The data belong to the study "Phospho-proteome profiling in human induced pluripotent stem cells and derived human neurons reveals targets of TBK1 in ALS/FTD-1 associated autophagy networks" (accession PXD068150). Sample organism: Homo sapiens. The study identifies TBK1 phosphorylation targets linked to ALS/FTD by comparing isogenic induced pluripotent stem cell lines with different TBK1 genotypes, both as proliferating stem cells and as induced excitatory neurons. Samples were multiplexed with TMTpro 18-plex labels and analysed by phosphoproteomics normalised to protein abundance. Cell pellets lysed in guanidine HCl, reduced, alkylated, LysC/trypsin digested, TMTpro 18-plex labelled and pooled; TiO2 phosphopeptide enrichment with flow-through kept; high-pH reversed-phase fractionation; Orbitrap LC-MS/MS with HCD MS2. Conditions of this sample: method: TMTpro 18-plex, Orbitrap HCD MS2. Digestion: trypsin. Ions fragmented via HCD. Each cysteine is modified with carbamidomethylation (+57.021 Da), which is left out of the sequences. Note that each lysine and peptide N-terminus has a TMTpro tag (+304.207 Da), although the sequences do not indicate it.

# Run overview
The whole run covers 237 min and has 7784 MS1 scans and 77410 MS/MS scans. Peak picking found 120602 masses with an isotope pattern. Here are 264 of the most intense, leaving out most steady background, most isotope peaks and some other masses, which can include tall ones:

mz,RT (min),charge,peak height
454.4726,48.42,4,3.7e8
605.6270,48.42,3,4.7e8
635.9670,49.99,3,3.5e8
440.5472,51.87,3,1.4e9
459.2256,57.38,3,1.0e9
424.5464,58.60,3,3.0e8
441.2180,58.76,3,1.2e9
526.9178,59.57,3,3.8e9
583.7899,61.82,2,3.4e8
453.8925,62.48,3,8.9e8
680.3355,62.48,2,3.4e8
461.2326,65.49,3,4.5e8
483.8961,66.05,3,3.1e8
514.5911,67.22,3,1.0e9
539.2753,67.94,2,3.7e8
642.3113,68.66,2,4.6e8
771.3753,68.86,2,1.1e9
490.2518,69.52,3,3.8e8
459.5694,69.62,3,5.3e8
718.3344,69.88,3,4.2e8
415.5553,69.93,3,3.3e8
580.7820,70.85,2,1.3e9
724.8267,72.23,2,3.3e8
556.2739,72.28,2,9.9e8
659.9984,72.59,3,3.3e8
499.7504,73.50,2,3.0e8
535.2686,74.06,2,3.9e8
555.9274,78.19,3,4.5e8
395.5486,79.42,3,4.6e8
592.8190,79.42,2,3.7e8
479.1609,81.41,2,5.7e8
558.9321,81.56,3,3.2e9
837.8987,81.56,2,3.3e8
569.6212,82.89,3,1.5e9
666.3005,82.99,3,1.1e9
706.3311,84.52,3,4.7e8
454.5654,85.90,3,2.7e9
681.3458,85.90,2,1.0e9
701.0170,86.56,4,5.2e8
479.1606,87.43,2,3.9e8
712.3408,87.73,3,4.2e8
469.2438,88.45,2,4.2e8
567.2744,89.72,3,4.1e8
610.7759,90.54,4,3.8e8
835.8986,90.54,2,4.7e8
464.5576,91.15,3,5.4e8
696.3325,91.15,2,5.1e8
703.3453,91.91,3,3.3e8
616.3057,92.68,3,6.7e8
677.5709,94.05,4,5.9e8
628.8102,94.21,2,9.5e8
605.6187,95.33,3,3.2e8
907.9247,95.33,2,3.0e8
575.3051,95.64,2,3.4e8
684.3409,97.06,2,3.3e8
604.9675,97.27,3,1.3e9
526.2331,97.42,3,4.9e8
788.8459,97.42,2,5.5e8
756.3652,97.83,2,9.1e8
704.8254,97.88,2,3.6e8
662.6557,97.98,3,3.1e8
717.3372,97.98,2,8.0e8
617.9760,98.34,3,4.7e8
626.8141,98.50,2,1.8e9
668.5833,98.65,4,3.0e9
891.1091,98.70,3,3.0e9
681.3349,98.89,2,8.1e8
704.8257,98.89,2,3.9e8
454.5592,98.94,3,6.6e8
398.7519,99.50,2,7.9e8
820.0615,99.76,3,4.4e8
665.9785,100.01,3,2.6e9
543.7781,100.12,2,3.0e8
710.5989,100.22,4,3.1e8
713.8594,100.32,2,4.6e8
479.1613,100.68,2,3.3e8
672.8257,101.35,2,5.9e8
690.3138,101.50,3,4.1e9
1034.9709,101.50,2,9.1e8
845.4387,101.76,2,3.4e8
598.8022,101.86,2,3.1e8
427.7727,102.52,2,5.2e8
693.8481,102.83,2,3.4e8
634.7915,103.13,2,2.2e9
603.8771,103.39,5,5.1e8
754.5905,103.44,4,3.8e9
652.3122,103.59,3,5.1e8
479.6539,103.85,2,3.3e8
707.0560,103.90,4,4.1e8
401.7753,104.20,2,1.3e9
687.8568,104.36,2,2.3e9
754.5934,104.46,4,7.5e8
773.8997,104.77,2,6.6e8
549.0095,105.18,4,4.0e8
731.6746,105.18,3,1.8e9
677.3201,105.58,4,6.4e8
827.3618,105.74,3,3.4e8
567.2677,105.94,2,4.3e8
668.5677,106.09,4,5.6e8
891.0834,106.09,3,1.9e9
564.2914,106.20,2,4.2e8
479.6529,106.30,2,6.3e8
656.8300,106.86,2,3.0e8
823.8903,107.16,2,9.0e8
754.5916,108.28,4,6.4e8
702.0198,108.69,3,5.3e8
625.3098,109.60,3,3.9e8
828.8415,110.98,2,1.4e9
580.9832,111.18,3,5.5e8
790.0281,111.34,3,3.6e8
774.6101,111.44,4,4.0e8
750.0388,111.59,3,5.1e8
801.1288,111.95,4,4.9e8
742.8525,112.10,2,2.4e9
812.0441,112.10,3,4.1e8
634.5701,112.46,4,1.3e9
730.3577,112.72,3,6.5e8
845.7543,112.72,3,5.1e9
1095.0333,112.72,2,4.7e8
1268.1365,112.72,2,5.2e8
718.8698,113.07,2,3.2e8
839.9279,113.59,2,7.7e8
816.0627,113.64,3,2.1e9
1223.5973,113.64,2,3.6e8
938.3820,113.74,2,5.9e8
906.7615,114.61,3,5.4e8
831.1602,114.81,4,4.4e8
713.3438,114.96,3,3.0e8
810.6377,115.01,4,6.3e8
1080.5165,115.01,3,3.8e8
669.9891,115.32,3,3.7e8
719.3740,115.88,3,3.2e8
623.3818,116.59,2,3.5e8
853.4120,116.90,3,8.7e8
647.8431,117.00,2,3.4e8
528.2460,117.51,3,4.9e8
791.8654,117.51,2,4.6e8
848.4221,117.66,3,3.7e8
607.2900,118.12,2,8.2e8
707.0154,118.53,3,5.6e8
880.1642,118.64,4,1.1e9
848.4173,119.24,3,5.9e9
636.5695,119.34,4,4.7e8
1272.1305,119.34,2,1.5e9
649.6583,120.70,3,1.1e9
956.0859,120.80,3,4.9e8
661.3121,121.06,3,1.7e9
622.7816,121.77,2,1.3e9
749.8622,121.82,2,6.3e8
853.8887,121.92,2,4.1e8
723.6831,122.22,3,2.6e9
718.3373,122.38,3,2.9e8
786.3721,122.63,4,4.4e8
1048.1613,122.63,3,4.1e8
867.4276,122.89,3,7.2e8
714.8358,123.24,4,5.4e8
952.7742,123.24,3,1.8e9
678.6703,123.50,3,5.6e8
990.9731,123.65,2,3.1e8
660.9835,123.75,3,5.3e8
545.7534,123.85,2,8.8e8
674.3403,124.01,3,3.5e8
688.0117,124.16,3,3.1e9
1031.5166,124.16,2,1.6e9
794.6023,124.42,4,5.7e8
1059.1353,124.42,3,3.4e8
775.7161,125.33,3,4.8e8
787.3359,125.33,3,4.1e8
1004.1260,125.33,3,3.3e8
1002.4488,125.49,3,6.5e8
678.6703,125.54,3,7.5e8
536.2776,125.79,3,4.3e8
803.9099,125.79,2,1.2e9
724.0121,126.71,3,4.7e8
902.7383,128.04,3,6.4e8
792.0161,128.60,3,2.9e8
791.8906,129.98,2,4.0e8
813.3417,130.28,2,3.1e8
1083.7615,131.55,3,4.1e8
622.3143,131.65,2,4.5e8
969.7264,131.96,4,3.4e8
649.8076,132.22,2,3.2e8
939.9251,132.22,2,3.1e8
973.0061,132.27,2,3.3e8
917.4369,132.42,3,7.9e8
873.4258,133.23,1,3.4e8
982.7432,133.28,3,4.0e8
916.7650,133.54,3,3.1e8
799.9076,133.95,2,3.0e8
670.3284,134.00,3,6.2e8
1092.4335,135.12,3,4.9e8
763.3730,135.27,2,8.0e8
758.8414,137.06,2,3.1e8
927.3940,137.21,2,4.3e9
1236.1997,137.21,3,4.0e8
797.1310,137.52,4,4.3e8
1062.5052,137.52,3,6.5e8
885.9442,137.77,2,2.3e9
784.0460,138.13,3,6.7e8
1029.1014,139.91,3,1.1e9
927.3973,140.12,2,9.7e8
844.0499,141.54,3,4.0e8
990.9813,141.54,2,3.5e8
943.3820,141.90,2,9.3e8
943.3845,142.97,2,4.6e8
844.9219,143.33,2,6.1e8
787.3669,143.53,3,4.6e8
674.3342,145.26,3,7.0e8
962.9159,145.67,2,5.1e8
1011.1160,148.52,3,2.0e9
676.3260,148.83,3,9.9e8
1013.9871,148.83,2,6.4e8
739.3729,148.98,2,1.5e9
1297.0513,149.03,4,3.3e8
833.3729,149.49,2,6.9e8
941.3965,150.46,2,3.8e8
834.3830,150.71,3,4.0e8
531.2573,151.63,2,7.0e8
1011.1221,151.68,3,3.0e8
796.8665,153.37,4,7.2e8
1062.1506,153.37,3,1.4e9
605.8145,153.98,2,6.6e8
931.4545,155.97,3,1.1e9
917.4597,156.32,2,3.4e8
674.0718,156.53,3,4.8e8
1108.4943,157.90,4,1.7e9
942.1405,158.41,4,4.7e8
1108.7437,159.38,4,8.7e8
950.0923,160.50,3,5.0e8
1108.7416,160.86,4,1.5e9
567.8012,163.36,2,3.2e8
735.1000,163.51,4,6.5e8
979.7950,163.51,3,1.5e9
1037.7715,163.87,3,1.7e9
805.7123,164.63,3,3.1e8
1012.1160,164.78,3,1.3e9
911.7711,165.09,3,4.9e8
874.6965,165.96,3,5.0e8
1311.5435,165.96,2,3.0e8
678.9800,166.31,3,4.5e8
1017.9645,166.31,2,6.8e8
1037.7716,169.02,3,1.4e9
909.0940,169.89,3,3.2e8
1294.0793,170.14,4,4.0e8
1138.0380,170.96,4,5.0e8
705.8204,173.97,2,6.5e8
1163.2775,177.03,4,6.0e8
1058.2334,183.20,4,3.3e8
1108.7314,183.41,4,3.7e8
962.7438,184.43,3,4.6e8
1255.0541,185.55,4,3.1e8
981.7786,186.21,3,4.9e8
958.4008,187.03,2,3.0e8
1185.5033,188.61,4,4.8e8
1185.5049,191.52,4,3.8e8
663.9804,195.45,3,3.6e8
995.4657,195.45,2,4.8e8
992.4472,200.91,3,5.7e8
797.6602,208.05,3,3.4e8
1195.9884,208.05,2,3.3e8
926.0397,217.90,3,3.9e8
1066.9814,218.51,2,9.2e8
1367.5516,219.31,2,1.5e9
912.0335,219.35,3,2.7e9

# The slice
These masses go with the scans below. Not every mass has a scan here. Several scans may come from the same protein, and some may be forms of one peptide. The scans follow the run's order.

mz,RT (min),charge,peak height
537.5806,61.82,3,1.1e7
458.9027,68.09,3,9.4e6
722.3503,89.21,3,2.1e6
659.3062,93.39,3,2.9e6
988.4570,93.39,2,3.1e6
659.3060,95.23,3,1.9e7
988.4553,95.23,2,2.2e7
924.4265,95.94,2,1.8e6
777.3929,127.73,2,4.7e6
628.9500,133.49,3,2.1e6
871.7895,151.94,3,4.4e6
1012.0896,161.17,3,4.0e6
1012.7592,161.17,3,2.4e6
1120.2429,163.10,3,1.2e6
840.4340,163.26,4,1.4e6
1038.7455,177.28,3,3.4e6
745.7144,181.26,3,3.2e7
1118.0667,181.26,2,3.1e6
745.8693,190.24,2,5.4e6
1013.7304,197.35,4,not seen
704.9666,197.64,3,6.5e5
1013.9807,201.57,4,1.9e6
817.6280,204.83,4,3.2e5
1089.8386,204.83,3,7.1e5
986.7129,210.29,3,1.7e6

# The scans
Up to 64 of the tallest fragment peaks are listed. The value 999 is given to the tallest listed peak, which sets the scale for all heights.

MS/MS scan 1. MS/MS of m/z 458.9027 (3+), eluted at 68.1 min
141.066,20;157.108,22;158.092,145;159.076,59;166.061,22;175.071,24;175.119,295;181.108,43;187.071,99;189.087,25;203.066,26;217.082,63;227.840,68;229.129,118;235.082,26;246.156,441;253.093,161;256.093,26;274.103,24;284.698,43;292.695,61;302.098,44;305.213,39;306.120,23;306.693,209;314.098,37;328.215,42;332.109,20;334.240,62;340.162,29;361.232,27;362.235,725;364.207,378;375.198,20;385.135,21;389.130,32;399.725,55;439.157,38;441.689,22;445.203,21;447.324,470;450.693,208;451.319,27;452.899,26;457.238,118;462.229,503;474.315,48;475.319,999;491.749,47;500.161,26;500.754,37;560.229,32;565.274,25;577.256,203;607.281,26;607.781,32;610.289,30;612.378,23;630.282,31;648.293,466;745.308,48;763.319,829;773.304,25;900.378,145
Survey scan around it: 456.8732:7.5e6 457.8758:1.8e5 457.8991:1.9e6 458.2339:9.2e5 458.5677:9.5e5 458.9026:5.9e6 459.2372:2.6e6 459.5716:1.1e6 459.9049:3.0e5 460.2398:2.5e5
Fragment assignments:
175.119: y1 +R
246.156: y2 +A
375.198: y3 +E
462.229: y4 +S
577.256: y5 +D
648.293: y6 +A
763.319: y7 +D
900.378: y8 +H
450.693: y8++
362.235: b1 +G
475.319: b2 +I
612.378: b3 +H
306.693: b3++
364.207: b4++ +D
399.725: b5++ +A
457.238: b6++ +D
500.754: b7++ +S
565.274: b8++ +E
157.108: y1-H2O
158.092: y1-NH3
229.129: y2-NH3
445.203: y4-NH3
560.229: y5-NH3
630.282: y6-H2O
745.308: y7-H2O
441.689: y8-H2O++
491.749: b7-H2O++
334.240: a1
447.324: a2
452.899: prec-H2O+++
159.076: int. DA-CO
175.071: int. DS-CO
187.071: int. DA
189.087: int. SE-CO
203.066: int. DS
217.082: int. SE
253.093: int. HD
256.093: int. ADS-H2O
274.103: int. ADS
302.098: int. DAD
314.098: int. DSE-H2O
332.109: int. DSE
389.130: int. DADS
439.157: int. HDAD
305.213: cleaved tag
Best match: GIHDADSEAR
Estimated confidence: firm, 99%
From: CLIP-associating protein 1 (CLASP1, Q7Z460)

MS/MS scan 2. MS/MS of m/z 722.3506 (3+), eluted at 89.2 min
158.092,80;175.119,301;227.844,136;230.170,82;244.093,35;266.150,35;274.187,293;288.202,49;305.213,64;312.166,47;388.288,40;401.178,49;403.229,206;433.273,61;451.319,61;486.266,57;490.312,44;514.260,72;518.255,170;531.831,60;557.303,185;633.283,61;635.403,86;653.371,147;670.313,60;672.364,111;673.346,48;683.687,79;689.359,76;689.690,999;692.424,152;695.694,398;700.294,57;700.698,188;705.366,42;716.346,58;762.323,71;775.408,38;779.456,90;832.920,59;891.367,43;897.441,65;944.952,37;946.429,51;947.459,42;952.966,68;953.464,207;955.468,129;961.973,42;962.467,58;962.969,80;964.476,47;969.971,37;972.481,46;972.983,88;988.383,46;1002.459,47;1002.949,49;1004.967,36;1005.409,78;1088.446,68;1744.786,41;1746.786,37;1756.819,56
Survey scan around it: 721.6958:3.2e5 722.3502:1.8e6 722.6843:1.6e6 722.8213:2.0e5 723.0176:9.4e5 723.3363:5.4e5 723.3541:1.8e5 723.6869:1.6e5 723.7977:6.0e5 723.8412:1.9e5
Fragment assignments:
175.119: y1 +R
274.187: y2 +V
403.229: y3 +E
518.255: y4 +D
633.283: y5 +D
762.323: y6 +E
891.367: y7 +E
1005.409: y8 +N
433.273: b1 +Q
490.312: b3++ +KN
946.429: b10++
158.092: y1-NH3
988.383: y8-NH3
1088.446: y9-H3PO4
531.831: b4-H3PO4++
653.371: b6-H3PO4++
775.408: b8-H3PO4++
1744.786: b9-H2O
832.920: b9-H3PO4++
897.441: b10-H3PO4++
689.690: prec-H3PO4+++
716.346: prec-H2O+++
244.093: int. NE
305.213: cleaved tag
Best match: QKNT(+79.97)NEEDDEVR
Estimated confidence: firm, 99%
From: Double-strand break repair protein MRE11 (MRE11, P49959)

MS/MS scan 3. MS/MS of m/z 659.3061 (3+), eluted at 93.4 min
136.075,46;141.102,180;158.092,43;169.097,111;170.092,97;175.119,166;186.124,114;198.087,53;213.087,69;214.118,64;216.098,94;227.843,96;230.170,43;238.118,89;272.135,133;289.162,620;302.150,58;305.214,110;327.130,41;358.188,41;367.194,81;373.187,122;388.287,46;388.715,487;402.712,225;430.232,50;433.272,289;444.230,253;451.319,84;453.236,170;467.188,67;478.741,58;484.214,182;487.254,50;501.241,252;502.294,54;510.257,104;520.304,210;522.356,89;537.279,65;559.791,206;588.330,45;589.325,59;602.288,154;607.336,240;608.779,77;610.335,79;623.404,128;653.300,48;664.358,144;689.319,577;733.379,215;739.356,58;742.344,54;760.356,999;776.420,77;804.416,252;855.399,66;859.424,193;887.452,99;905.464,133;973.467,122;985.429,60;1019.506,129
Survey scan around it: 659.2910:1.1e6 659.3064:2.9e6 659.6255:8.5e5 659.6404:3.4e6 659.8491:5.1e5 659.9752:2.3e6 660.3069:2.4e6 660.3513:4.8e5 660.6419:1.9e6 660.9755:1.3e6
Fragment assignments:
175.119: y1 +R
289.162: y2 +N
501.241: y4 +PD
602.288: y5 +T
689.319: y6 +S
760.356: y7 +A
859.424: y8 +V
973.467: y9 +N
433.272: b1 +Q
520.304: b2 +S
607.336: b3 +S
664.358: b4 +G
158.092: y1-NH3
272.135: y2-NH3
484.214: y4-NH3
742.344: y7-H2O
502.294: b2-H2O
589.325: b3-H2O
733.379: b5-H3PO4
804.416: b6-H3PO4
905.464: b7-H3PO4
985.429: b7-H2O
1019.506: b8-H3PO4
653.300: prec-H2O+++
186.124: int. NV-CO
198.087: int. TN-H2O
213.087: int. PD
214.118: int. NV
216.098: int. TN
327.130: int. PDN
305.214: cleaved tag
Best match: QSSGS(+79.97)ATNVASTPDNR
Estimated confidence: firm, 98%
From: CLIP-associating protein 1 (CLASP1, Q7Z460)

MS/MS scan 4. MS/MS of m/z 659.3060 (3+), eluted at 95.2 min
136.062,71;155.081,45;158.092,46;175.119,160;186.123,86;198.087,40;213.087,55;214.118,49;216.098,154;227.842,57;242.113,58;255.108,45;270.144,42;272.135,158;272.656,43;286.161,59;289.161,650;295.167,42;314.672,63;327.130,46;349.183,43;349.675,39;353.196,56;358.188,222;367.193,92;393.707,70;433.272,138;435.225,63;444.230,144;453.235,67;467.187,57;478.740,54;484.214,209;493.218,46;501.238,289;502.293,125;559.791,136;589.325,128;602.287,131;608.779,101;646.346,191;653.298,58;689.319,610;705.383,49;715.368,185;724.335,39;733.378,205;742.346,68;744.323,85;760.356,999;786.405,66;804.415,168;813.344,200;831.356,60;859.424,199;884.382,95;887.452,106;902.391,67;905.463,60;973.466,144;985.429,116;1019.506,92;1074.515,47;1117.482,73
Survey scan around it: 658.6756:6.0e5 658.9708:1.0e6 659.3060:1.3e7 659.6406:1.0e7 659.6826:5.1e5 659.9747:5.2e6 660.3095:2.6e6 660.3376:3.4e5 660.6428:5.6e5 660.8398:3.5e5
The same precursor as scan 3, but 2 min later. A modification may sit on another residue here, which would move the fragments between the two sites. Shared peaks include that scan's y1, y2, y4, y5, y6, y7, y8 and y9.
Fragment assignments:
175.119: y1 +R
289.161: y2 +N
501.238: y4 +PD
602.287: y5 +T
689.319: y6 +S
760.356: y7 +A
859.424: y8 +V
973.466: y9 +N
1074.515: y10 +T
433.272: b1 +Q
744.323: b4 +S(+79.97)SG
831.356: b5 +S
902.391: b6 +A
1117.482: b8 +TN
158.092: y1-NH3
272.135: y2-NH3
484.214: y4-NH3
742.346: y7-H2O
502.293: b2-H3PO4
589.325: b3-H3PO4
646.346: b4-H3PO4
733.378: b5-H3PO4
813.344: b5-H2O
804.415: b6-H3PO4
884.382: b6-H2O
905.463: b7-H3PO4
985.429: b7-H2O
1019.506: b8-H3PO4
653.298: prec-H2O+++
186.123: int. NV-CO
198.087: int. TN-H2O
213.087: int. PD
214.118: int. NV
216.098: int. TN
327.130: int. PDN
Best match: QS(+79.97)SGSATNVASTPDNR
Estimated confidence: good, 90%
Other contenders: QSS(+79.97)GSATNVASTPDNR - speculative, 10%
The fragments leave the site open.
From: CLIP-associating protein 1 (CLASP1, Q7Z460)

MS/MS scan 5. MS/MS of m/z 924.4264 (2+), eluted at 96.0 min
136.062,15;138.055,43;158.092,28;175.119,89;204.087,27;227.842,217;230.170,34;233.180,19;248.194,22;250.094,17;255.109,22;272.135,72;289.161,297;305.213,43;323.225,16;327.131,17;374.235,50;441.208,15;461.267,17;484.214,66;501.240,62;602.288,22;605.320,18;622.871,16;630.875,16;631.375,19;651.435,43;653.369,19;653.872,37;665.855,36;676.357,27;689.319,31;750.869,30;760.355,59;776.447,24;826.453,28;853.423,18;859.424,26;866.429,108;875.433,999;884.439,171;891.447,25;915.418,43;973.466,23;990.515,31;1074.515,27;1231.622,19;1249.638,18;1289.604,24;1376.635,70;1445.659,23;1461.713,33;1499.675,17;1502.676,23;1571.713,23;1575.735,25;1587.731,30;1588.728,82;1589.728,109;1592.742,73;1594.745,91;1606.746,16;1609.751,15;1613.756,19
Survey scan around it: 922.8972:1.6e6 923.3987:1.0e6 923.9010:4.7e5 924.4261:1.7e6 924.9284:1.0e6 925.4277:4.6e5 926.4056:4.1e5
Relative to scan 4, the neutral mass is about 128.06 Da lighter. Shared peaks include that scan's y2, y4, y5, y6, y7, y8, y9 and y10.
Fragment assignments:
175.119: y1 +R
289.161: y2 +N
501.240: y4 +PD
602.288: y5 +T
689.319: y6 +S
760.355: y7 +A
859.424: y8 +V
973.466: y9 +N
1074.515: y10 +T
1289.604: y13 +GSA
1376.635: y14 +S
158.092: y1-NH3
272.135: y2-NH3
484.214: y4-NH3
461.267: b2-H3PO4
605.320: b4-H3PO4
676.357: b5-H3PO4
891.447: b7-H3PO4
990.515: b8-H3PO4
1249.638: b11-H3PO4
1461.713: b13-H3PO4
875.433: prec-H3PO4++
915.418: prec-H2O++
327.131: int. PDN
305.213: cleaved tag
Best match: S(+79.97)SGSATNVASTPDNR
Estimated confidence: firm, 99%
From: CLIP-associating protein 1 (CLASP1, Q7Z460)

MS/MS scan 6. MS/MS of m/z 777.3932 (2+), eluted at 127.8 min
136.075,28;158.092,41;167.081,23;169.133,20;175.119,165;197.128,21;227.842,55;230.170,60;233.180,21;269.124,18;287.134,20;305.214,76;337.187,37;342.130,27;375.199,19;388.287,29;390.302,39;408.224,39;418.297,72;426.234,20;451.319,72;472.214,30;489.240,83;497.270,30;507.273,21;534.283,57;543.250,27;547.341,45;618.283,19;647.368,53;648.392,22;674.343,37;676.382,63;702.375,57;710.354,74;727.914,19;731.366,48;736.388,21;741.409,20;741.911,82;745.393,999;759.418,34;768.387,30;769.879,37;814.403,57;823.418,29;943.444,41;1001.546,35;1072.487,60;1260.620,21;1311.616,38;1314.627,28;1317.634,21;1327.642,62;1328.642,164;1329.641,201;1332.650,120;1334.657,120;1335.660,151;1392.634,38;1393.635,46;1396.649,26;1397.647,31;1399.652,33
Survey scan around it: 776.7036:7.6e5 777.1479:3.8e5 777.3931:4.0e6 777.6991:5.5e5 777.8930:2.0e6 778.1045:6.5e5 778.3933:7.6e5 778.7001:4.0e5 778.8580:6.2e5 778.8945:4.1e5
Fragment assignments:
175.119: y1 +R
375.199: y3 +AE
489.240: y4 +N
618.283: y5 +E
731.366: y6 +L
418.297: b1 +I
547.341: b2 +E
676.382: b3 +E
823.418: b4 +M(+15.99)
158.092: y1-NH3
287.134: y2-NH3
472.214: y4-NH3
814.403: y7-CH4SO
943.444: y8-CH4SO
1072.487: y9-CH4SO
759.418: b4-CH4SO
1001.546: b6-CH4SO
390.302: a1
648.392: a3
745.393: prec-CH4SO++
768.387: prec-H2O++
305.214: cleaved tag
Best match: IEEM(+15.99)LENAER
Estimated confidence: firm, 99%
From: Double-strand break repair protein MRE11 (MRE11, P49959)

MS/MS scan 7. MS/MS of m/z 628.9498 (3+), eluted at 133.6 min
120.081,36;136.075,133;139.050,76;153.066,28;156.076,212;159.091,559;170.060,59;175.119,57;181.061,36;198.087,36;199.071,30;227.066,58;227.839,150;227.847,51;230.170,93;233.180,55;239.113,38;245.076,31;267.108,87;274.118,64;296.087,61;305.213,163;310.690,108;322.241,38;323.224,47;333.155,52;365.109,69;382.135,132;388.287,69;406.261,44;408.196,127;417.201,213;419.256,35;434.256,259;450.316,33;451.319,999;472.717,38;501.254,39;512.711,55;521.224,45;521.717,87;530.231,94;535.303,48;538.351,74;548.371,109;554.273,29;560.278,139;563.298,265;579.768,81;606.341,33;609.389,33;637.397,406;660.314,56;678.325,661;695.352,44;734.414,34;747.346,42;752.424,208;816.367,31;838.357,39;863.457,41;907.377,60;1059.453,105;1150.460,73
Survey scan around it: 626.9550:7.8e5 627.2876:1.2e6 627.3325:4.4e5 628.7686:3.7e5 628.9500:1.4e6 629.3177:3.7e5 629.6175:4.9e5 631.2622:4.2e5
Fragment assignments:
451.319: y1 +K
637.397: y2 +W
752.424: y3 +D
434.256: b1 +E
563.298: b2 +E
678.325: b3 +D
838.357: b4 +C
310.690: y2-NH3++
734.414: y3-H2O
863.457: y4-NH3
660.314: b3-H2O
907.377: b5-H3PO4
1150.460: b7-H3PO4
406.261: a1
535.303: a2
227.066: int. ED-H2O
245.076: int. ED
159.091: imm W
305.213: cleaved tag
Best match: EEDCS(+79.97)QDWK
Estimated confidence: firm, 99%
From: Large subunit GTPase 1 homolog (LSG1, Q9H089)

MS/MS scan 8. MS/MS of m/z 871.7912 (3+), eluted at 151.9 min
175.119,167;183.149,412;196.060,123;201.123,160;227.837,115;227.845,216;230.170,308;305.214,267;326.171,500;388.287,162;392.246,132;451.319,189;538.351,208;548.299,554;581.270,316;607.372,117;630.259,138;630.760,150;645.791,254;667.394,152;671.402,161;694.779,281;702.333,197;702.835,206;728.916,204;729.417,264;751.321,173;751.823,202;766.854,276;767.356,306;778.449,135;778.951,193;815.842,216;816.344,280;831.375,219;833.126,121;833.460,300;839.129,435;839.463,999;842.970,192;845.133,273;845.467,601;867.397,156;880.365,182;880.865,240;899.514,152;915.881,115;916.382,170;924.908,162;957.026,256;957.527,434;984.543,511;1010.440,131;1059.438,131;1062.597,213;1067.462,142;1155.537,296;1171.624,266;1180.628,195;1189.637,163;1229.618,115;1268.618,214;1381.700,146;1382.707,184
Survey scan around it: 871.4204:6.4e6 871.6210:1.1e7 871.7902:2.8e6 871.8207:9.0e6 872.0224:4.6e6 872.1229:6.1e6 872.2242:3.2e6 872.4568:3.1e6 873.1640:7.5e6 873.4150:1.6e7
Fragment assignments:
175.119: y1 +R
1155.537: y13
1268.618: y14 +L
1381.700: y15 +L
984.543: y18++ +PGK
392.246: b1 +S
548.299: b3-H3PO4
839.129: prec-H3PO4+++
305.214: cleaved tag
839.463: prec-H3PO4+++ M+1
1382.707: y15 M+1
Best match: SSS(+79.97)PGKLLGSGYGGLTGGSSR
Estimated confidence: fair, 80%
Other contenders: SS(+79.97)SPGKLLGSGYGGLTGGSSR - speculative, 10%
The fragments leave the site open.
From: CLIP-associating protein 1 (CLASP1, Q7Z460)

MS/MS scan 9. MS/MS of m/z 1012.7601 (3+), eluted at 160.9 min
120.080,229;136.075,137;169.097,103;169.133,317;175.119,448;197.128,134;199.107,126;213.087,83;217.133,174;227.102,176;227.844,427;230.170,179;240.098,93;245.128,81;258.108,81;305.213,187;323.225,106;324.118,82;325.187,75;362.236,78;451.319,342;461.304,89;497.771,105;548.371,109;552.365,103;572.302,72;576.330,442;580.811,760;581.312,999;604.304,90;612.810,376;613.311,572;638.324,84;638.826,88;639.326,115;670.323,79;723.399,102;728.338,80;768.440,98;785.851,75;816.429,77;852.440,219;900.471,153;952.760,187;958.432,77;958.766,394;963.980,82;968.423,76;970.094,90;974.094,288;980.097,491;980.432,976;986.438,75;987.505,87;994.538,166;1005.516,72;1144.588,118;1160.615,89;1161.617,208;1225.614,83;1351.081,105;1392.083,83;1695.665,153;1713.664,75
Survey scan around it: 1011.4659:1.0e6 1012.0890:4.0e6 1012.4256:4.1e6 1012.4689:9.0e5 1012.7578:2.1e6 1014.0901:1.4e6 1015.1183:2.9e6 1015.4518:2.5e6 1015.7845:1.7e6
Fragment assignments:
175.119: y1 +R
612.810: y10++
670.323: y11++ +D
362.236: b1 +G
461.304: b2 +V
576.330: b3 +D
723.399: b4 +F
852.440: b5 +E
816.429: y7-NH3
1160.615: y10-CH4SO
580.811: y10-CH4SO++
638.324: y11-CH4SO++
120.080: imm F
305.213: cleaved tag
581.312: y10-CH4SO++ M+1
613.311: y10++ M+1
638.826: y11-CH4SO++ M+1
639.326: y11-CH4SO++ M+2
1161.617: y10-CH4SO M+1
Best match: GVDFES(+79.97)SEDDDDDPFM(+15.99)NTSSLRR picked at isotope +2
Estimated confidence: tentative, 60%
Other contenders: GVDFESS(+79.97)EDDDDDPFM(+15.99)NTSSLRR picked at isotope +2 - speculative, 25%
The fragments leave the site open.
From: Double-strand break repair protein MRE11 (MRE11, P49959)

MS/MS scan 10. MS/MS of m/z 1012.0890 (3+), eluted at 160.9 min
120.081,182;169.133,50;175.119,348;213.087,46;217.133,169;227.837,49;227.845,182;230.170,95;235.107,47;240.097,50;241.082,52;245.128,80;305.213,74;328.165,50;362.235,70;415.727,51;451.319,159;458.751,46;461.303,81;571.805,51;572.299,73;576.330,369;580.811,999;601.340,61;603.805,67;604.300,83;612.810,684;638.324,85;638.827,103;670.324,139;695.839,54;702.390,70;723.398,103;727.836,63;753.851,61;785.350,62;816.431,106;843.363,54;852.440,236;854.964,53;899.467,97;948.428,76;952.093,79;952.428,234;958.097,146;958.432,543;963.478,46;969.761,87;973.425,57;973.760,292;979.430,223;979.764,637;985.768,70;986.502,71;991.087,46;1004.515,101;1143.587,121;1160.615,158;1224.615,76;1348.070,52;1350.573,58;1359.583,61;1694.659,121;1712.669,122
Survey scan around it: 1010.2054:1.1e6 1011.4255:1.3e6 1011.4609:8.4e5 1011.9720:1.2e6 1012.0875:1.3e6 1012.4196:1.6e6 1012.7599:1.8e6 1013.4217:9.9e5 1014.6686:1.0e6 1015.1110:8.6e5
Fragment assignments:
175.119: y1 +R
1224.615: y10
612.810: y10++
670.324: y11++ +D
727.836: y12++ +D
785.350: y13++ +D
362.235: b1 +G
461.303: b2 +V
576.330: b3 +D
723.398: b4 +F
852.440: b5 +E
601.340: y5-NH3
702.390: y6-NH3
816.431: y7-NH3
1160.615: y10-CH4SO
580.811: y10-CH4SO++
603.805: y10-H2O++
604.300: y10-NH3++
638.324: y11-CH4SO++
695.839: y12-CH4SO++
1712.669: b13-H3PO4
979.430: prec-H3PO4+++
120.081: imm F
305.213: cleaved tag
638.827: y11-CH4SO++ M+1
979.764: prec-H3PO4+++ M+1
Best match: GVDFES(+79.97)SEDDDDDPFM(+15.99)NTSSLRR
Estimated confidence: tentative, 55%
Other contenders: GVDFESS(+79.97)EDDDDDPFM(+15.99)NTSSLRR - speculative, 35%
The fragments leave the site open.
From: Double-strand break repair protein MRE11 (MRE11, P49959)

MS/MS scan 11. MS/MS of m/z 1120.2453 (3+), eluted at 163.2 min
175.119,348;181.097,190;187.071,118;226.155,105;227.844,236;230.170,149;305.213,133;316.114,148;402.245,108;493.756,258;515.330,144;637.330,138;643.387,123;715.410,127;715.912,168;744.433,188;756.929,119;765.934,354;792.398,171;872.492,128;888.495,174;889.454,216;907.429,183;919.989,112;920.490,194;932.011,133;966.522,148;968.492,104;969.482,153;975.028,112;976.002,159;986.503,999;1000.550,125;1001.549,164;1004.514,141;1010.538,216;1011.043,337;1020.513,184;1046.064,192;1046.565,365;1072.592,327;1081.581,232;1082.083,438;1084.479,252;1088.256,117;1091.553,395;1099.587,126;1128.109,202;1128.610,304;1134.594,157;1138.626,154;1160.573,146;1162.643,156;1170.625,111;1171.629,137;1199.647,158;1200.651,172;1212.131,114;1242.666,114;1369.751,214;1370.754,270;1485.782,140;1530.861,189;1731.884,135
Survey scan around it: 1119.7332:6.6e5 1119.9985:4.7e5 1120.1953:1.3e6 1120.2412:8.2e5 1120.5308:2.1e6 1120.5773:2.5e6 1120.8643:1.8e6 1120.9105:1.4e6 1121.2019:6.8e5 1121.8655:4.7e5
Fragment assignments:
175.119: y1 +R
1084.479: y10
715.410: b9++
1530.861: b10 +T
765.934: b10++
975.028: b14++
1010.538: b15++ +A
1046.064: b16++ +A
1081.581: b17++ +A
792.398: y8-H3PO4
889.454: y9-H3PO4
986.503: y10-H3PO4
493.756: y10-H3PO4++
1099.587: y11-H3PO4
1170.625: y12-H3PO4
756.929: b10-H2O++
966.522: b14-NH3++
1001.549: b15-H2O++
305.213: cleaved tag
715.912: b9++ M+1
1011.043: b15++ M+1
1046.565: b16++ M+1
1082.083: b17++ M+1
1171.629: y12-H3PO4 M+1
Best match: SKVSSSSGTTPFSSAAALPPGS(+79.97)YASLGR
Estimated confidence: tentative, 55%
Other contenders: SKVSSSSGTTPFSSAAALPPGSYAS(+79.97)LGR - speculative, 35%
The fragments leave the site open.
From: CLIP-associating protein 1 (CLASP1, Q7Z460)

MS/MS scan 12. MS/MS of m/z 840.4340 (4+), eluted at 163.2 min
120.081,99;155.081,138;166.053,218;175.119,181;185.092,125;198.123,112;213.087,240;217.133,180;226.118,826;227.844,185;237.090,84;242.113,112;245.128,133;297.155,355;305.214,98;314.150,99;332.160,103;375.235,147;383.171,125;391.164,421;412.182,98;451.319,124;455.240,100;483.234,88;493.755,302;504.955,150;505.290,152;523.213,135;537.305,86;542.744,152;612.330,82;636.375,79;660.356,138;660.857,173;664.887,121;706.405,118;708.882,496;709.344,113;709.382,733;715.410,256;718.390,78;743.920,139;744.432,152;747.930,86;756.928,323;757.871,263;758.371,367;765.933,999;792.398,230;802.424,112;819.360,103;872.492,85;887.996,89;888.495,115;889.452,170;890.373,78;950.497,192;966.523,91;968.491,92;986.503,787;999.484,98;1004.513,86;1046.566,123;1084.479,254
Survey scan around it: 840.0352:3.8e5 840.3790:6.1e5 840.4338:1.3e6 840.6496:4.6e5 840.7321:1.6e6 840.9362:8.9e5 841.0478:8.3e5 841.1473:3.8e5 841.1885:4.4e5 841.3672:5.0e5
Fragment assignments:
175.119: y1 +R
890.373: y8
1084.479: y10 +PP
542.744: y10++
636.375: b7++
664.887: b8++ +G
715.410: b9++ +T
765.933: b10++ +T
887.996: b12++ +PF
792.398: y8-H3PO4
889.452: y9-H3PO4
986.503: y10-H3PO4
493.755: y10-H3PO4++
706.405: b9-H2O++
756.928: b10-H2O++
242.113: int. PGS
314.150: int. PFS-H2O
332.160: int. PFS
120.081: imm F
305.214: cleaved tag
888.495: b12++ M+1
Best match: SKVSSSSGTTPFSSAAALPPGSYAS(+79.97)LGR
Estimated confidence: tentative, 55%
Other contenders: SKVSSSSGTTPFSSAAALPPGS(+79.97)YASLGR - speculative, 35%
The fragments leave the site open.
From: CLIP-associating protein 1 (CLASP1, Q7Z460)

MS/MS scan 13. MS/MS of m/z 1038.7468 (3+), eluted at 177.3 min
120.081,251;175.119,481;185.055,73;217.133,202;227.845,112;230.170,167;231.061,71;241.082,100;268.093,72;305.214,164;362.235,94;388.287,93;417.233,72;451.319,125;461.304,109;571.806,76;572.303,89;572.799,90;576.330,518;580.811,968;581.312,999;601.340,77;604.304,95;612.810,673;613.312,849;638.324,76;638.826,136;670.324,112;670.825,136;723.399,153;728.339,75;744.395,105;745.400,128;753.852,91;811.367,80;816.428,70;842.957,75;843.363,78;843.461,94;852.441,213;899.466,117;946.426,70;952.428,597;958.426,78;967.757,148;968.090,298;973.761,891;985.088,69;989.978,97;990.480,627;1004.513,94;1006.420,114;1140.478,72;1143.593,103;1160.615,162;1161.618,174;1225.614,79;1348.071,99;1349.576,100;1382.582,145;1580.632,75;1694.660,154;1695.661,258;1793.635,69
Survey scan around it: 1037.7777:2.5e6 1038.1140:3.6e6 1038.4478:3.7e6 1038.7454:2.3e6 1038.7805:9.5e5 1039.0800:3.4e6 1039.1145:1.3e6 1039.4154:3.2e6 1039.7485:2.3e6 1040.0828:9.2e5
Fragment assignments:
175.119: y1 +R
417.233: y7++
612.810: y10++ +PFM(+15.99)
670.324: y11++ +D
362.235: b1 +G
461.304: b2 +V
576.330: b3 +D
723.399: b4 +F
852.441: b5 +E
601.340: y5-NH3
816.428: y7-NH3
1160.615: y10-CH4SO
580.811: y10-CH4SO++
638.324: y11-CH4SO++
120.081: imm F
305.214: cleaved tag
581.312: y10-CH4SO++ M+1
613.312: y10++ M+1
670.825: y11++ M+1
1161.618: y10-CH4SO M+1
Best match: GVDFES(+79.97)S(+79.97)EDDDDDPFM(+15.99)NTSSLRR
Estimated confidence: good, 90%
From: Double-strand break repair protein MRE11 (MRE11, P49959)

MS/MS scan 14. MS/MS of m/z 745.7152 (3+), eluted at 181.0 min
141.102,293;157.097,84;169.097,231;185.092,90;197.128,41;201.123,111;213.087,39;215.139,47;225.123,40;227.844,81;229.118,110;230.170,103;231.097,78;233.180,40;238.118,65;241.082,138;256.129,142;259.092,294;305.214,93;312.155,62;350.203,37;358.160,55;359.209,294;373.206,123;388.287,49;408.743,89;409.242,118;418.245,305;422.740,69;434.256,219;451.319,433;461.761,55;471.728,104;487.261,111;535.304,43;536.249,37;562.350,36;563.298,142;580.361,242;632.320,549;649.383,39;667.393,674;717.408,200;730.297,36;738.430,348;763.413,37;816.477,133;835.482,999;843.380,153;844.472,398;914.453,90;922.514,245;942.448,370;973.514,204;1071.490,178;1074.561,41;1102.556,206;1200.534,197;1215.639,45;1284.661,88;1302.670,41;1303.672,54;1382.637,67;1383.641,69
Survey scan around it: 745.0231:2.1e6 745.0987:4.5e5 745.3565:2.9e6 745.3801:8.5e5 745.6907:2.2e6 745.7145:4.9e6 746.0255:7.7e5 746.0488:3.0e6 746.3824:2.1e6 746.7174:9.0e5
Fragment assignments:
451.319: y1 +K
580.361: y2 +E
667.393: y3 +S
738.430: y4 +A
835.482: y5 +P
418.245: y5++
922.514: y6 +S
461.761: y6++
434.256: b1 +E
563.298: b2 +E
730.297: b3 +S(+79.97)
843.380: b4 +L
942.448: b5 +V
1071.490: b6 +E
1200.534: b7 +E
562.350: y2-H2O
649.383: y3-H2O
409.242: y5-H2O++
632.320: b3-H3PO4
844.472: b5-H3PO4
973.514: b6-H3PO4
1102.556: b7-H3PO4
1215.639: b8-H3PO4
1302.670: b9-H3PO4
1382.637: b9-H2O
535.304: a2
914.453: a5
141.102: int. PA-CO
157.097: int. SP-CO
169.097: int. PA
185.092: int. SP
201.123: int. LS
229.118: int. VE
231.097: int. EE-CO
238.118: int. SPA-H2O
241.082: int. EE-H2O
256.129: int. SPA
259.092: int. EE
358.160: int. VEE
305.214: cleaved tag
1303.672: b9-H3PO4 M+1
1383.641: b9-H2O M+1
Best match: EES(+79.97)LVEELSPASEK
Estimated confidence: firm, 99%
From: Bcl-2-like protein 13 (BCL2L13, Q9BXK5)

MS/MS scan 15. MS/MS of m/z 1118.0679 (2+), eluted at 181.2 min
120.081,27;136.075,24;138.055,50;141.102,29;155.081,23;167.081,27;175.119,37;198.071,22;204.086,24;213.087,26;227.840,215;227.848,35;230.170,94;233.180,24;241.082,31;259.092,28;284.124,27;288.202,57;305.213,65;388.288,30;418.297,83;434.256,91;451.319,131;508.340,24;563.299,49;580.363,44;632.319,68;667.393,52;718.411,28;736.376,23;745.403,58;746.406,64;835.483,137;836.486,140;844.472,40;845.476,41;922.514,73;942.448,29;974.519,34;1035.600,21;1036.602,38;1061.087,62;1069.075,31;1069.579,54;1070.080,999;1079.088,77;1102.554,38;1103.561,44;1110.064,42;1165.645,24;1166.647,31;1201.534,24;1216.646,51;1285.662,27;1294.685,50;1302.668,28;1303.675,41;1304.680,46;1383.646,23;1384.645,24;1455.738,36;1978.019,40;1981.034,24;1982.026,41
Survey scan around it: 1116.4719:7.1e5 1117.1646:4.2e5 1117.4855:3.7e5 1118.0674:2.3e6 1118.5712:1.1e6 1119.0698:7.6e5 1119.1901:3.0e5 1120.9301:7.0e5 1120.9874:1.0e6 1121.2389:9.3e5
The same neutral mass as scan 14, at another charge and at about the same time. Recurring here: scan 14's b1, b2, b5, y1, y2, y3, y5 and y6.
Fragment assignments:
451.319: y1 +K
580.363: y2 +E
667.393: y3 +S
835.483: y5 +PA
922.514: y6 +S
1035.600: y7 +L
434.256: b1 +E
563.299: b2 +E
942.448: b5 +S(+79.97)LV
632.319: b3-H3PO4
745.403: b4-H3PO4
844.472: b5-H3PO4
1102.554: b7-H3PO4
1302.668: b9-H3PO4
1069.075: prec-H3PO4++
305.213: cleaved tag
836.486: y5 M+1
845.476: b5-H3PO4 M+1
1069.579: prec-H3PO4++ M+1
1103.561: b7-H3PO4 M+1
1303.675: b9-H3PO4 M+1
1304.680: b9-H3PO4 M+2
Best match: EES(+79.97)LVEELSPASEK
Estimated confidence: firm, 99%
From: Bcl-2-like protein 13 (BCL2L13, Q9BXK5)

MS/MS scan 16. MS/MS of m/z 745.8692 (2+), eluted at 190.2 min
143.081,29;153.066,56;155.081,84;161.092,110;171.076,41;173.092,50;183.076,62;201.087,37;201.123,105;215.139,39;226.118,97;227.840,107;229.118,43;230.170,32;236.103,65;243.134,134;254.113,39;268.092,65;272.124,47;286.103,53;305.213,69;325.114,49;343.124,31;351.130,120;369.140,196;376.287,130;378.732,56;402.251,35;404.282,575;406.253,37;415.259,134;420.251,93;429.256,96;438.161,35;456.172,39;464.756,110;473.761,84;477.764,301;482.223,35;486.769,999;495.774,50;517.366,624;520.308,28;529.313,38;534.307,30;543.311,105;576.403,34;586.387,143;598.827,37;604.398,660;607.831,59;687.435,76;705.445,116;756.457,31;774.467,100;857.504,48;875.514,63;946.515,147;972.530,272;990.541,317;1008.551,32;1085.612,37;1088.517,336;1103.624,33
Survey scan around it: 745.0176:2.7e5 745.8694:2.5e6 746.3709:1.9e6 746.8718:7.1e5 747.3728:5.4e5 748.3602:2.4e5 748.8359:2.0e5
Fragment assignments:
161.092: y2 +AA
404.282: b1 +V
517.366: b2 +L
604.398: b3 +S
705.445: b4 +T
1088.517: b7 +S(+79.97)TD
143.081: y2-H2O
272.124: y3-H2O
586.387: b3-H2O
687.435: b4-H2O
774.467: b5-H3PO4
875.514: b6-H3PO4
990.541: b7-H3PO4
1103.624: b8-H3PO4
376.287: a1
576.403: a3
173.092: int. EA-CO
183.076: int. EA-H2O
201.087: int. EA
201.123: int. LS
215.139: int. LE-CO
229.118: int. DL
243.134: int. LE
305.213: cleaved tag
Best match: VLSTS(+79.97)TDLEAA
Estimated confidence: fair, 75%
Other contenders: VLSTST(+79.97)DLEAA - speculative, 20%
The fragments leave the site open.
From: CLIP-associating protein 1 (CLASP1, Q7Z460)

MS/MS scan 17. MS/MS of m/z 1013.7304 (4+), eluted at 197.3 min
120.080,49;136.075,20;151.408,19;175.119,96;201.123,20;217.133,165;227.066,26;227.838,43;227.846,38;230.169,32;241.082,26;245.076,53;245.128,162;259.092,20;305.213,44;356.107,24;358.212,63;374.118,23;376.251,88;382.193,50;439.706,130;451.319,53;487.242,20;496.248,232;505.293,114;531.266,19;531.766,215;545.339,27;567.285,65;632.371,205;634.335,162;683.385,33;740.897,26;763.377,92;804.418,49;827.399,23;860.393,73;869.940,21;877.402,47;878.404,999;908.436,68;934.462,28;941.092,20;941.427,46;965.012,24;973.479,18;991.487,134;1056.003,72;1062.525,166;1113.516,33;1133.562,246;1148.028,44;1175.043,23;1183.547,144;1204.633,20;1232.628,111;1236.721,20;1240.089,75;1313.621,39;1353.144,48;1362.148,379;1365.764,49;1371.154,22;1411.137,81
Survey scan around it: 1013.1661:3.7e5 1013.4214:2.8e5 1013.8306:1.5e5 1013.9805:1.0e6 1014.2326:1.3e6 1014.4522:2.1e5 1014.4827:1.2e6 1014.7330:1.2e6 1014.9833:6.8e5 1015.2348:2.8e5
Fragment assignments:
175.119: y1 +R
545.339: y5
632.371: y6 +S
376.251: b1 +A
505.293: b2 +E
634.335: b3 +E
763.377: b4 +E
878.404: b5 +D
991.487: b6 +L
1062.525: b7 +A
1133.562: b8 +A
1232.628: b9 +V
860.393: b5-H2O
973.479: b6-H2O
1204.633: a9
201.123: int. SL
217.133: int. PF-CO
227.066: int. ED-H2O
241.082: int. EE-H2O
245.076: int. ED
245.128: int. PF
259.092: int. EE
356.107: int. EED-H2O
358.212: int. PFL
374.118: int. EED
120.080: imm F
305.213: cleaved tag
Best match: AEEEDLAAVPFLAS(+79.97)DNEEEEDEKGNSGSLIR
Estimated confidence: good, 85%
From: E3 ubiquitin-protein ligase HERC2 (HERC2, O95714)

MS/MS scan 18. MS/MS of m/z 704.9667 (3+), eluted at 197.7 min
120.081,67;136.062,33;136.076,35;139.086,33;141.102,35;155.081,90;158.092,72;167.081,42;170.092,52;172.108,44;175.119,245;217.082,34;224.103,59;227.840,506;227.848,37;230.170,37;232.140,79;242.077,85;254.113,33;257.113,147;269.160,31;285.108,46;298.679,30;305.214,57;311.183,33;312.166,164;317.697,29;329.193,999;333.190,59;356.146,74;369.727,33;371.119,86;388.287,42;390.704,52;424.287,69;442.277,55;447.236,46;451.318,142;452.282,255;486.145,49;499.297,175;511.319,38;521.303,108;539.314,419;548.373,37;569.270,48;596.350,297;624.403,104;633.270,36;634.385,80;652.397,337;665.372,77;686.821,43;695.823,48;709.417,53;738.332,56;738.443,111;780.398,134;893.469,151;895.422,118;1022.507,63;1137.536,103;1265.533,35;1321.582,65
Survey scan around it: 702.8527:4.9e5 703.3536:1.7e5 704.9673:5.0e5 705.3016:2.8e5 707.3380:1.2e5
Fragment assignments:
175.119: y1 +R
232.140: y2 +G
329.193: y3 +P
442.277: y4 +L
499.297: y5 +G
596.350: y6 +P
298.679: y6++
452.282: b1 +F
539.314: b2 +S
652.397: b3 +I
709.417: b4 +G
158.092: y1-NH3
311.183: y3-H2O
312.166: y3-NH3
665.372: y7-H3PO4
333.190: y7-H3PO4++
780.398: y8-H3PO4
390.704: y8-H3PO4++
895.422: y9-H3PO4
521.303: b2-H2O
634.385: b3-H2O
893.469: b6-H3PO4
1022.507: b7-H3PO4
1137.536: b8-H3PO4
424.287: a1
511.319: a2
624.403: a3
155.081: int. PG
120.081: imm F
305.214: cleaved tag
Best match: FSIGS(+79.97)DEDDS(+79.97)PGLPGR
Estimated confidence: firm, 99%
From: Anion exchange protein 3 (SLC4A3, P48751)

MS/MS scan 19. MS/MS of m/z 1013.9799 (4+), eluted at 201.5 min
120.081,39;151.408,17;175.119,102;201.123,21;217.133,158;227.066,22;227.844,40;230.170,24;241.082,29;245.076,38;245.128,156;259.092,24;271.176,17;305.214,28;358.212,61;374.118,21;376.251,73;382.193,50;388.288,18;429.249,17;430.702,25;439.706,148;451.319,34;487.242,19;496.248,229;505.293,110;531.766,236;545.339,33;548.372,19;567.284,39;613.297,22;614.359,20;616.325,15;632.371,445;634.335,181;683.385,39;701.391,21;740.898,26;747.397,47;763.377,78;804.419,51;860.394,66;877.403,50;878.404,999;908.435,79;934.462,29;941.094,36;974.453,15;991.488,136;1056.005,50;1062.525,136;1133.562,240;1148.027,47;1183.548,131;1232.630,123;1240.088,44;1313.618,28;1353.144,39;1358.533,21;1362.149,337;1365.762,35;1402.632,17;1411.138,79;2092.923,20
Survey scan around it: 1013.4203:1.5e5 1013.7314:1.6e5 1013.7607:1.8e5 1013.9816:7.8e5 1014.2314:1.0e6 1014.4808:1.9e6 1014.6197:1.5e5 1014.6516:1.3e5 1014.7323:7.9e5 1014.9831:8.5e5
Compared with scan 17, this peptide measures about 1.00 Da heavier. The peaks in common include that scan's b4, b5, b6, b7, b8, b9, y1 and y5.
Fragment assignments:
175.119: y1 +R
545.339: y5
974.453: y14++
1411.138: y22++
941.094: y22+++
1183.548: y29+++
376.251: b1 +A
505.293: b2 +E
634.335: b3 +E
763.377: b4 +E
878.404: b5 +D
991.488: b6 +L
1062.525: b7 +A
1133.562: b8 +A
1232.630: b9 +V
271.176: y2-NH3
614.359: y6-H3PO4
1148.027: y18-H3PO4++
1240.088: y20-H3PO4++
1313.618: y21-H3PO4++
1362.149: y22-H3PO4++
1402.632: y22-NH3++
616.325: b3-H2O
860.394: b5-H2O
201.123: int. SL
217.133: int. PF-CO
227.066: int. ED-H2O
241.082: int. EE-H2O
245.076: int. ED
245.128: int. PF
259.092: int. EE
358.212: int. PFL
374.118: int. EED
429.249: int. PFLA
120.081: imm F
305.214: cleaved tag
Best match: AEEEDLAAVPFLASDNEEEEDEKGN(+0.98)S(+79.97)GSLIR
Estimated confidence: tentative, 60%
Other contenders: AEEEDLAAVPFLASDN(+0.98)EEEEDEKGNS(+79.97)GSLIR - speculative, 30%
From: E3 ubiquitin-protein ligase HERC2 (HERC2, O95714)

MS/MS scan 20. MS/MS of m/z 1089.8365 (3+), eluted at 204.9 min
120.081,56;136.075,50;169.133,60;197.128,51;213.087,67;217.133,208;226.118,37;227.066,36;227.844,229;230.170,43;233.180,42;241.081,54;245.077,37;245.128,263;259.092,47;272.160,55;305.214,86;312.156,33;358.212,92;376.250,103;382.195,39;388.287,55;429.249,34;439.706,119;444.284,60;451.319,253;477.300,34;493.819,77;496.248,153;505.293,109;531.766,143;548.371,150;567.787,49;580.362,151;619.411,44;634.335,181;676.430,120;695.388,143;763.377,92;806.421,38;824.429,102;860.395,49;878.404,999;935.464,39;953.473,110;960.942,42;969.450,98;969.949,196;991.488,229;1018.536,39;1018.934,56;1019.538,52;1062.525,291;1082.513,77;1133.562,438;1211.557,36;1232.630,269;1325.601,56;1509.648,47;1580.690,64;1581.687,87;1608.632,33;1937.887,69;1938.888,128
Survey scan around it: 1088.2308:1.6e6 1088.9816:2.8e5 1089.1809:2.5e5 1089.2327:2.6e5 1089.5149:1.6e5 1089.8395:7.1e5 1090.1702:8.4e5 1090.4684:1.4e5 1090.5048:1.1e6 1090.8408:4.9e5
Relative to scan 17, the neutral mass is about 784.40 Da lighter. The peaks in common include scan 17's b2, b3, b4, b5, b6, b7, b8 and b9.
Fragment assignments:
451.319: y1 +K
580.362: y2 +E
695.388: y3 +D
824.429: y4 +E
953.473: y5 +E
1082.513: y6 +E
1211.557: y7 +E
1325.601: y8 +N
376.250: b1 +A
505.293: b2 +E
634.335: b3 +E
763.377: b4 +E
878.404: b5 +D
991.488: b6 +L
1062.525: b7 +A
1133.562: b8 +A
1232.630: b9 +V
806.421: y4-H2O
935.464: y5-H2O
1509.648: y10-H3PO4
1580.690: y11-H3PO4
1937.887: y14-H3PO4
969.450: y14-H3PO4++
860.395: b5-H2O
477.300: a2
169.133: int. VP-CO
197.128: int. VP
217.133: int. PF-CO
227.066: int. ED-H2O
241.081: int. EE-H2O
245.077: int. ED
245.128: int. PF
259.092: int. EE
358.212: int. PFL
429.249: int. PFLA
120.081: imm F
305.214: cleaved tag
969.949: y14-H3PO4++ M+1
1581.687: y11-H3PO4 M+1
1938.888: y14-H3PO4 M+1
Best match: AEEEDLAAVPFLAS(+79.97)DNEEEEDEK
Estimated confidence: firm, 99%
From: E3 ubiquitin-protein ligase HERC2 (HERC2, O95714)

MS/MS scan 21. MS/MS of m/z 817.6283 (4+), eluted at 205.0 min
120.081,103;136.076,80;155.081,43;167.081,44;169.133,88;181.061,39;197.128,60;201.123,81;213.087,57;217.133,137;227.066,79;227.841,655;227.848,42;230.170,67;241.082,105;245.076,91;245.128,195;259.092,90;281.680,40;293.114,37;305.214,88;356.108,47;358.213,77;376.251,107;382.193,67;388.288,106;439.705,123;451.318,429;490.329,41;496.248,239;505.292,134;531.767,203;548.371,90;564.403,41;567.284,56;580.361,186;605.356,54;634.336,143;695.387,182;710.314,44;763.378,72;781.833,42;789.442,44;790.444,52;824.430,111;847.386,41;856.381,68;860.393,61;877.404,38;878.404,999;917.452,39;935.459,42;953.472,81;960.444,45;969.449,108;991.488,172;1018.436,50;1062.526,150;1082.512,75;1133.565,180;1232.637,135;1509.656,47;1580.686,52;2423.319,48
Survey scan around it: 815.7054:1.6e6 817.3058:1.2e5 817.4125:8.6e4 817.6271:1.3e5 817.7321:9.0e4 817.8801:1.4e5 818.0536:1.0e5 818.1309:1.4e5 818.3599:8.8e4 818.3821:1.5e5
Same neutral mass as scan 20, in a different charge state and at about the same time. The peaks in common include that scan's b8, b9, y1, y2, y3, y4, y5 and y6.
Fragment assignments:
451.318: y1 +K
580.361: y2 +E
695.387: y3 +D
824.430: y4 +E
953.472: y5 +E
1082.512: y6 +E
1018.436: y14++
376.251: b1 +A
505.292: b2 +E
634.336: b3 +E
763.378: b4 +E
878.404: b5 +D
991.488: b6 +L
1062.526: b7 +A
1133.565: b8 +A
1232.637: b9 +V
281.680: y2-H2O++
935.459: y5-H2O
1509.656: y10-H3PO4
1580.686: y11-H3PO4
847.386: y12-H3PO4++
969.449: y14-H3PO4++
860.393: b5-H2O
169.133: int. VP-CO
197.128: int. VP
217.133: int. PF-CO
227.066: int. ED-H2O
241.082: int. EE-H2O
245.076: int. ED
245.128: int. PF
259.092: int. EE
358.213: int. PFL
120.081: imm F
305.214: cleaved tag
Best match: AEEEDLAAVPFLAS(+79.97)DNEEEEDEK
Estimated confidence: firm, 99%
From: E3 ubiquitin-protein ligase HERC2 (HERC2, O95714)

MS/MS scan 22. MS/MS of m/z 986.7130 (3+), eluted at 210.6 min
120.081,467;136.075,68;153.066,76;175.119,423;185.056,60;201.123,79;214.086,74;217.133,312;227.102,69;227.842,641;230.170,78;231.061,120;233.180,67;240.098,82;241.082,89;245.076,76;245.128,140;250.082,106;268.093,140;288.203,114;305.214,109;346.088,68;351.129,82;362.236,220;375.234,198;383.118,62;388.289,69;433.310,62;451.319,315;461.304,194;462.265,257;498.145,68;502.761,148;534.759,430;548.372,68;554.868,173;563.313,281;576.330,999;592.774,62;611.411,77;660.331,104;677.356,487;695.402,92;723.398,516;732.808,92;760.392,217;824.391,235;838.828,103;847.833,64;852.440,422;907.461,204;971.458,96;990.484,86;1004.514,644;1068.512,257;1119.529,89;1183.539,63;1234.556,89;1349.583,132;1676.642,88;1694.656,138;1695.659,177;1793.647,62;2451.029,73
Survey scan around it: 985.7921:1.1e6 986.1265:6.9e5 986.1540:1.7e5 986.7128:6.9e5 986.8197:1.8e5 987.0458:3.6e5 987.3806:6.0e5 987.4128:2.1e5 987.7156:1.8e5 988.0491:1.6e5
Compared with scan 13, this peptide measures about 156.10 Da lighter. The peaks in common include that scan's b1, b2, b3, b4, b5 and y1. Shifted by that mass, divided by the ion's charge: scan 13's y10++ to 534.759 (y9++ here).
Fragment assignments:
175.119: y1 +R
288.203: y2 +L
375.234: y3 +S
462.265: y4 +S
563.313: y5 +T
677.356: y6 +N
824.391: y7 +M(+15.99)
971.458: y8 +F
1068.512: y9 +P
534.759: y9++
1183.539: y10 +D
362.236: b1 +G
461.304: b2 +V
576.330: b3 +D
723.398: b4 +F
852.440: b5 +E
660.331: y6-NH3
760.392: y7-CH4SO
907.461: y8-CH4SO
1004.514: y9-CH4SO
502.761: y9-CH4SO++
433.310: a2
695.402: a4
201.123: int. SL
217.133: int. PF-CO
231.061: int. DD
245.076: int. ED
245.128: int. PF
346.088: int. DDD
120.081: imm F
305.214: cleaved tag
Best match: GVDFES(+79.97)S(+79.97)EDDDDDPFM(+15.99)NTSSLR
Estimated confidence: firm, 99%
From: Double-strand break repair protein MRE11 (MRE11, P49959)

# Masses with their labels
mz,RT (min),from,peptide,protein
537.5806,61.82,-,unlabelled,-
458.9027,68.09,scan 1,GIHDADSEAR,CLASP1
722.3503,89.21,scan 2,QKNT(+79.97)NEEDDEVR,MRE11
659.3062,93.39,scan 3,QSSGS(+79.97)ATNVASTPDNR,CLASP1
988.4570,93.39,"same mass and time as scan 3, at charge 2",QSSGS(+79.97)ATNVASTPDNR,CLASP1
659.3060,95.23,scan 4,QS(+79.97)SGSATNVASTPDNR (site uncertain),CLASP1
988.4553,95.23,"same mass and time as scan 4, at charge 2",QS(+79.97)SGSATNVASTPDNR (site uncertain),CLASP1
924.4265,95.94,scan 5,S(+79.97)SGSATNVASTPDNR,CLASP1
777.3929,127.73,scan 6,IEEM(+15.99)LENAER,MRE11
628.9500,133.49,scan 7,EEDCS(+79.97)QDWK,LSG1
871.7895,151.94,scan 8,SSS(+79.97)PGKLLGSGYGGLTGGSSR (site uncertain),CLASP1
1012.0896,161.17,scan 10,GVDFES(+79.97)SEDDDDDPFM(+15.99)NTSSLRR (site uncertain),MRE11
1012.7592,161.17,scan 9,GVDFES(+79.97)SEDDDDDPFM(+15.99)NTSSLRR picked at isotope +2 (site uncertain),MRE11
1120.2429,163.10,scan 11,SKVSSSSGTTPFSSAAALPPGS(+79.97)YASLGR (site uncertain),CLASP1
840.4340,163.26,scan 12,SKVSSSSGTTPFSSAAALPPGSYAS(+79.97)LGR (site uncertain),CLASP1
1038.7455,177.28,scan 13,GVDFES(+79.97)S(+79.97)EDDDDDPFM(+15.99)NTSSLRR,MRE11
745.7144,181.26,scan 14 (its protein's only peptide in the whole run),EES(+79.97)LVEELSPASEK,BCL2L13 (rests on one peptide)
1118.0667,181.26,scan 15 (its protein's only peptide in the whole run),EES(+79.97)LVEELSPASEK,BCL2L13 (rests on one peptide)
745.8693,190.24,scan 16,VLSTS(+79.97)TDLEAA (site uncertain),CLASP1
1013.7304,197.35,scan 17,AEEEDLAAVPFLAS(+79.97)DNEEEEDEKGNSGSLIR,HERC2
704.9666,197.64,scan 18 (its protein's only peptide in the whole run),FSIGS(+79.97)DEDDS(+79.97)PGLPGR,SLC4A3 (rests on one peptide)
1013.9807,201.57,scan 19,AEEEDLAAVPFLASDNEEEEDEKGN(+0.98)S(+79.97)GSLIR (uncertain),HERC2
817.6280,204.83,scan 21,AEEEDLAAVPFLAS(+79.97)DNEEEEDEK,HERC2
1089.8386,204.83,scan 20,AEEEDLAAVPFLAS(+79.97)DNEEEEDEK,HERC2
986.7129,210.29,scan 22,GVDFES(+79.97)S(+79.97)EDDDDDPFM(+15.99)NTSSLR,MRE11

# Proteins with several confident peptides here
- Scans 1, 3, 4, 5, 8, 11, 12 and 16: 6 peptides of CLIP-associating protein 1 (CLASP1, Q7Z460). These scans cover residues 494-503, 612-639, 645-660, 686-706 and 793-803 of its 1538 residues.
- Scans 2, 6, 9, 10, 13 and 22: 4 peptides of Double-strand break repair protein MRE11 (MRE11, P49959). These scans cover residues 340-349, 509-520 and 683-705 of its 708 residues.
- Scans 17, 19, 20 and 21: 2 peptides of E3 ubiquitin-protein ligase HERC2 (HERC2, O95714). These scans cover residues 2915-2945 of its 4834 residues.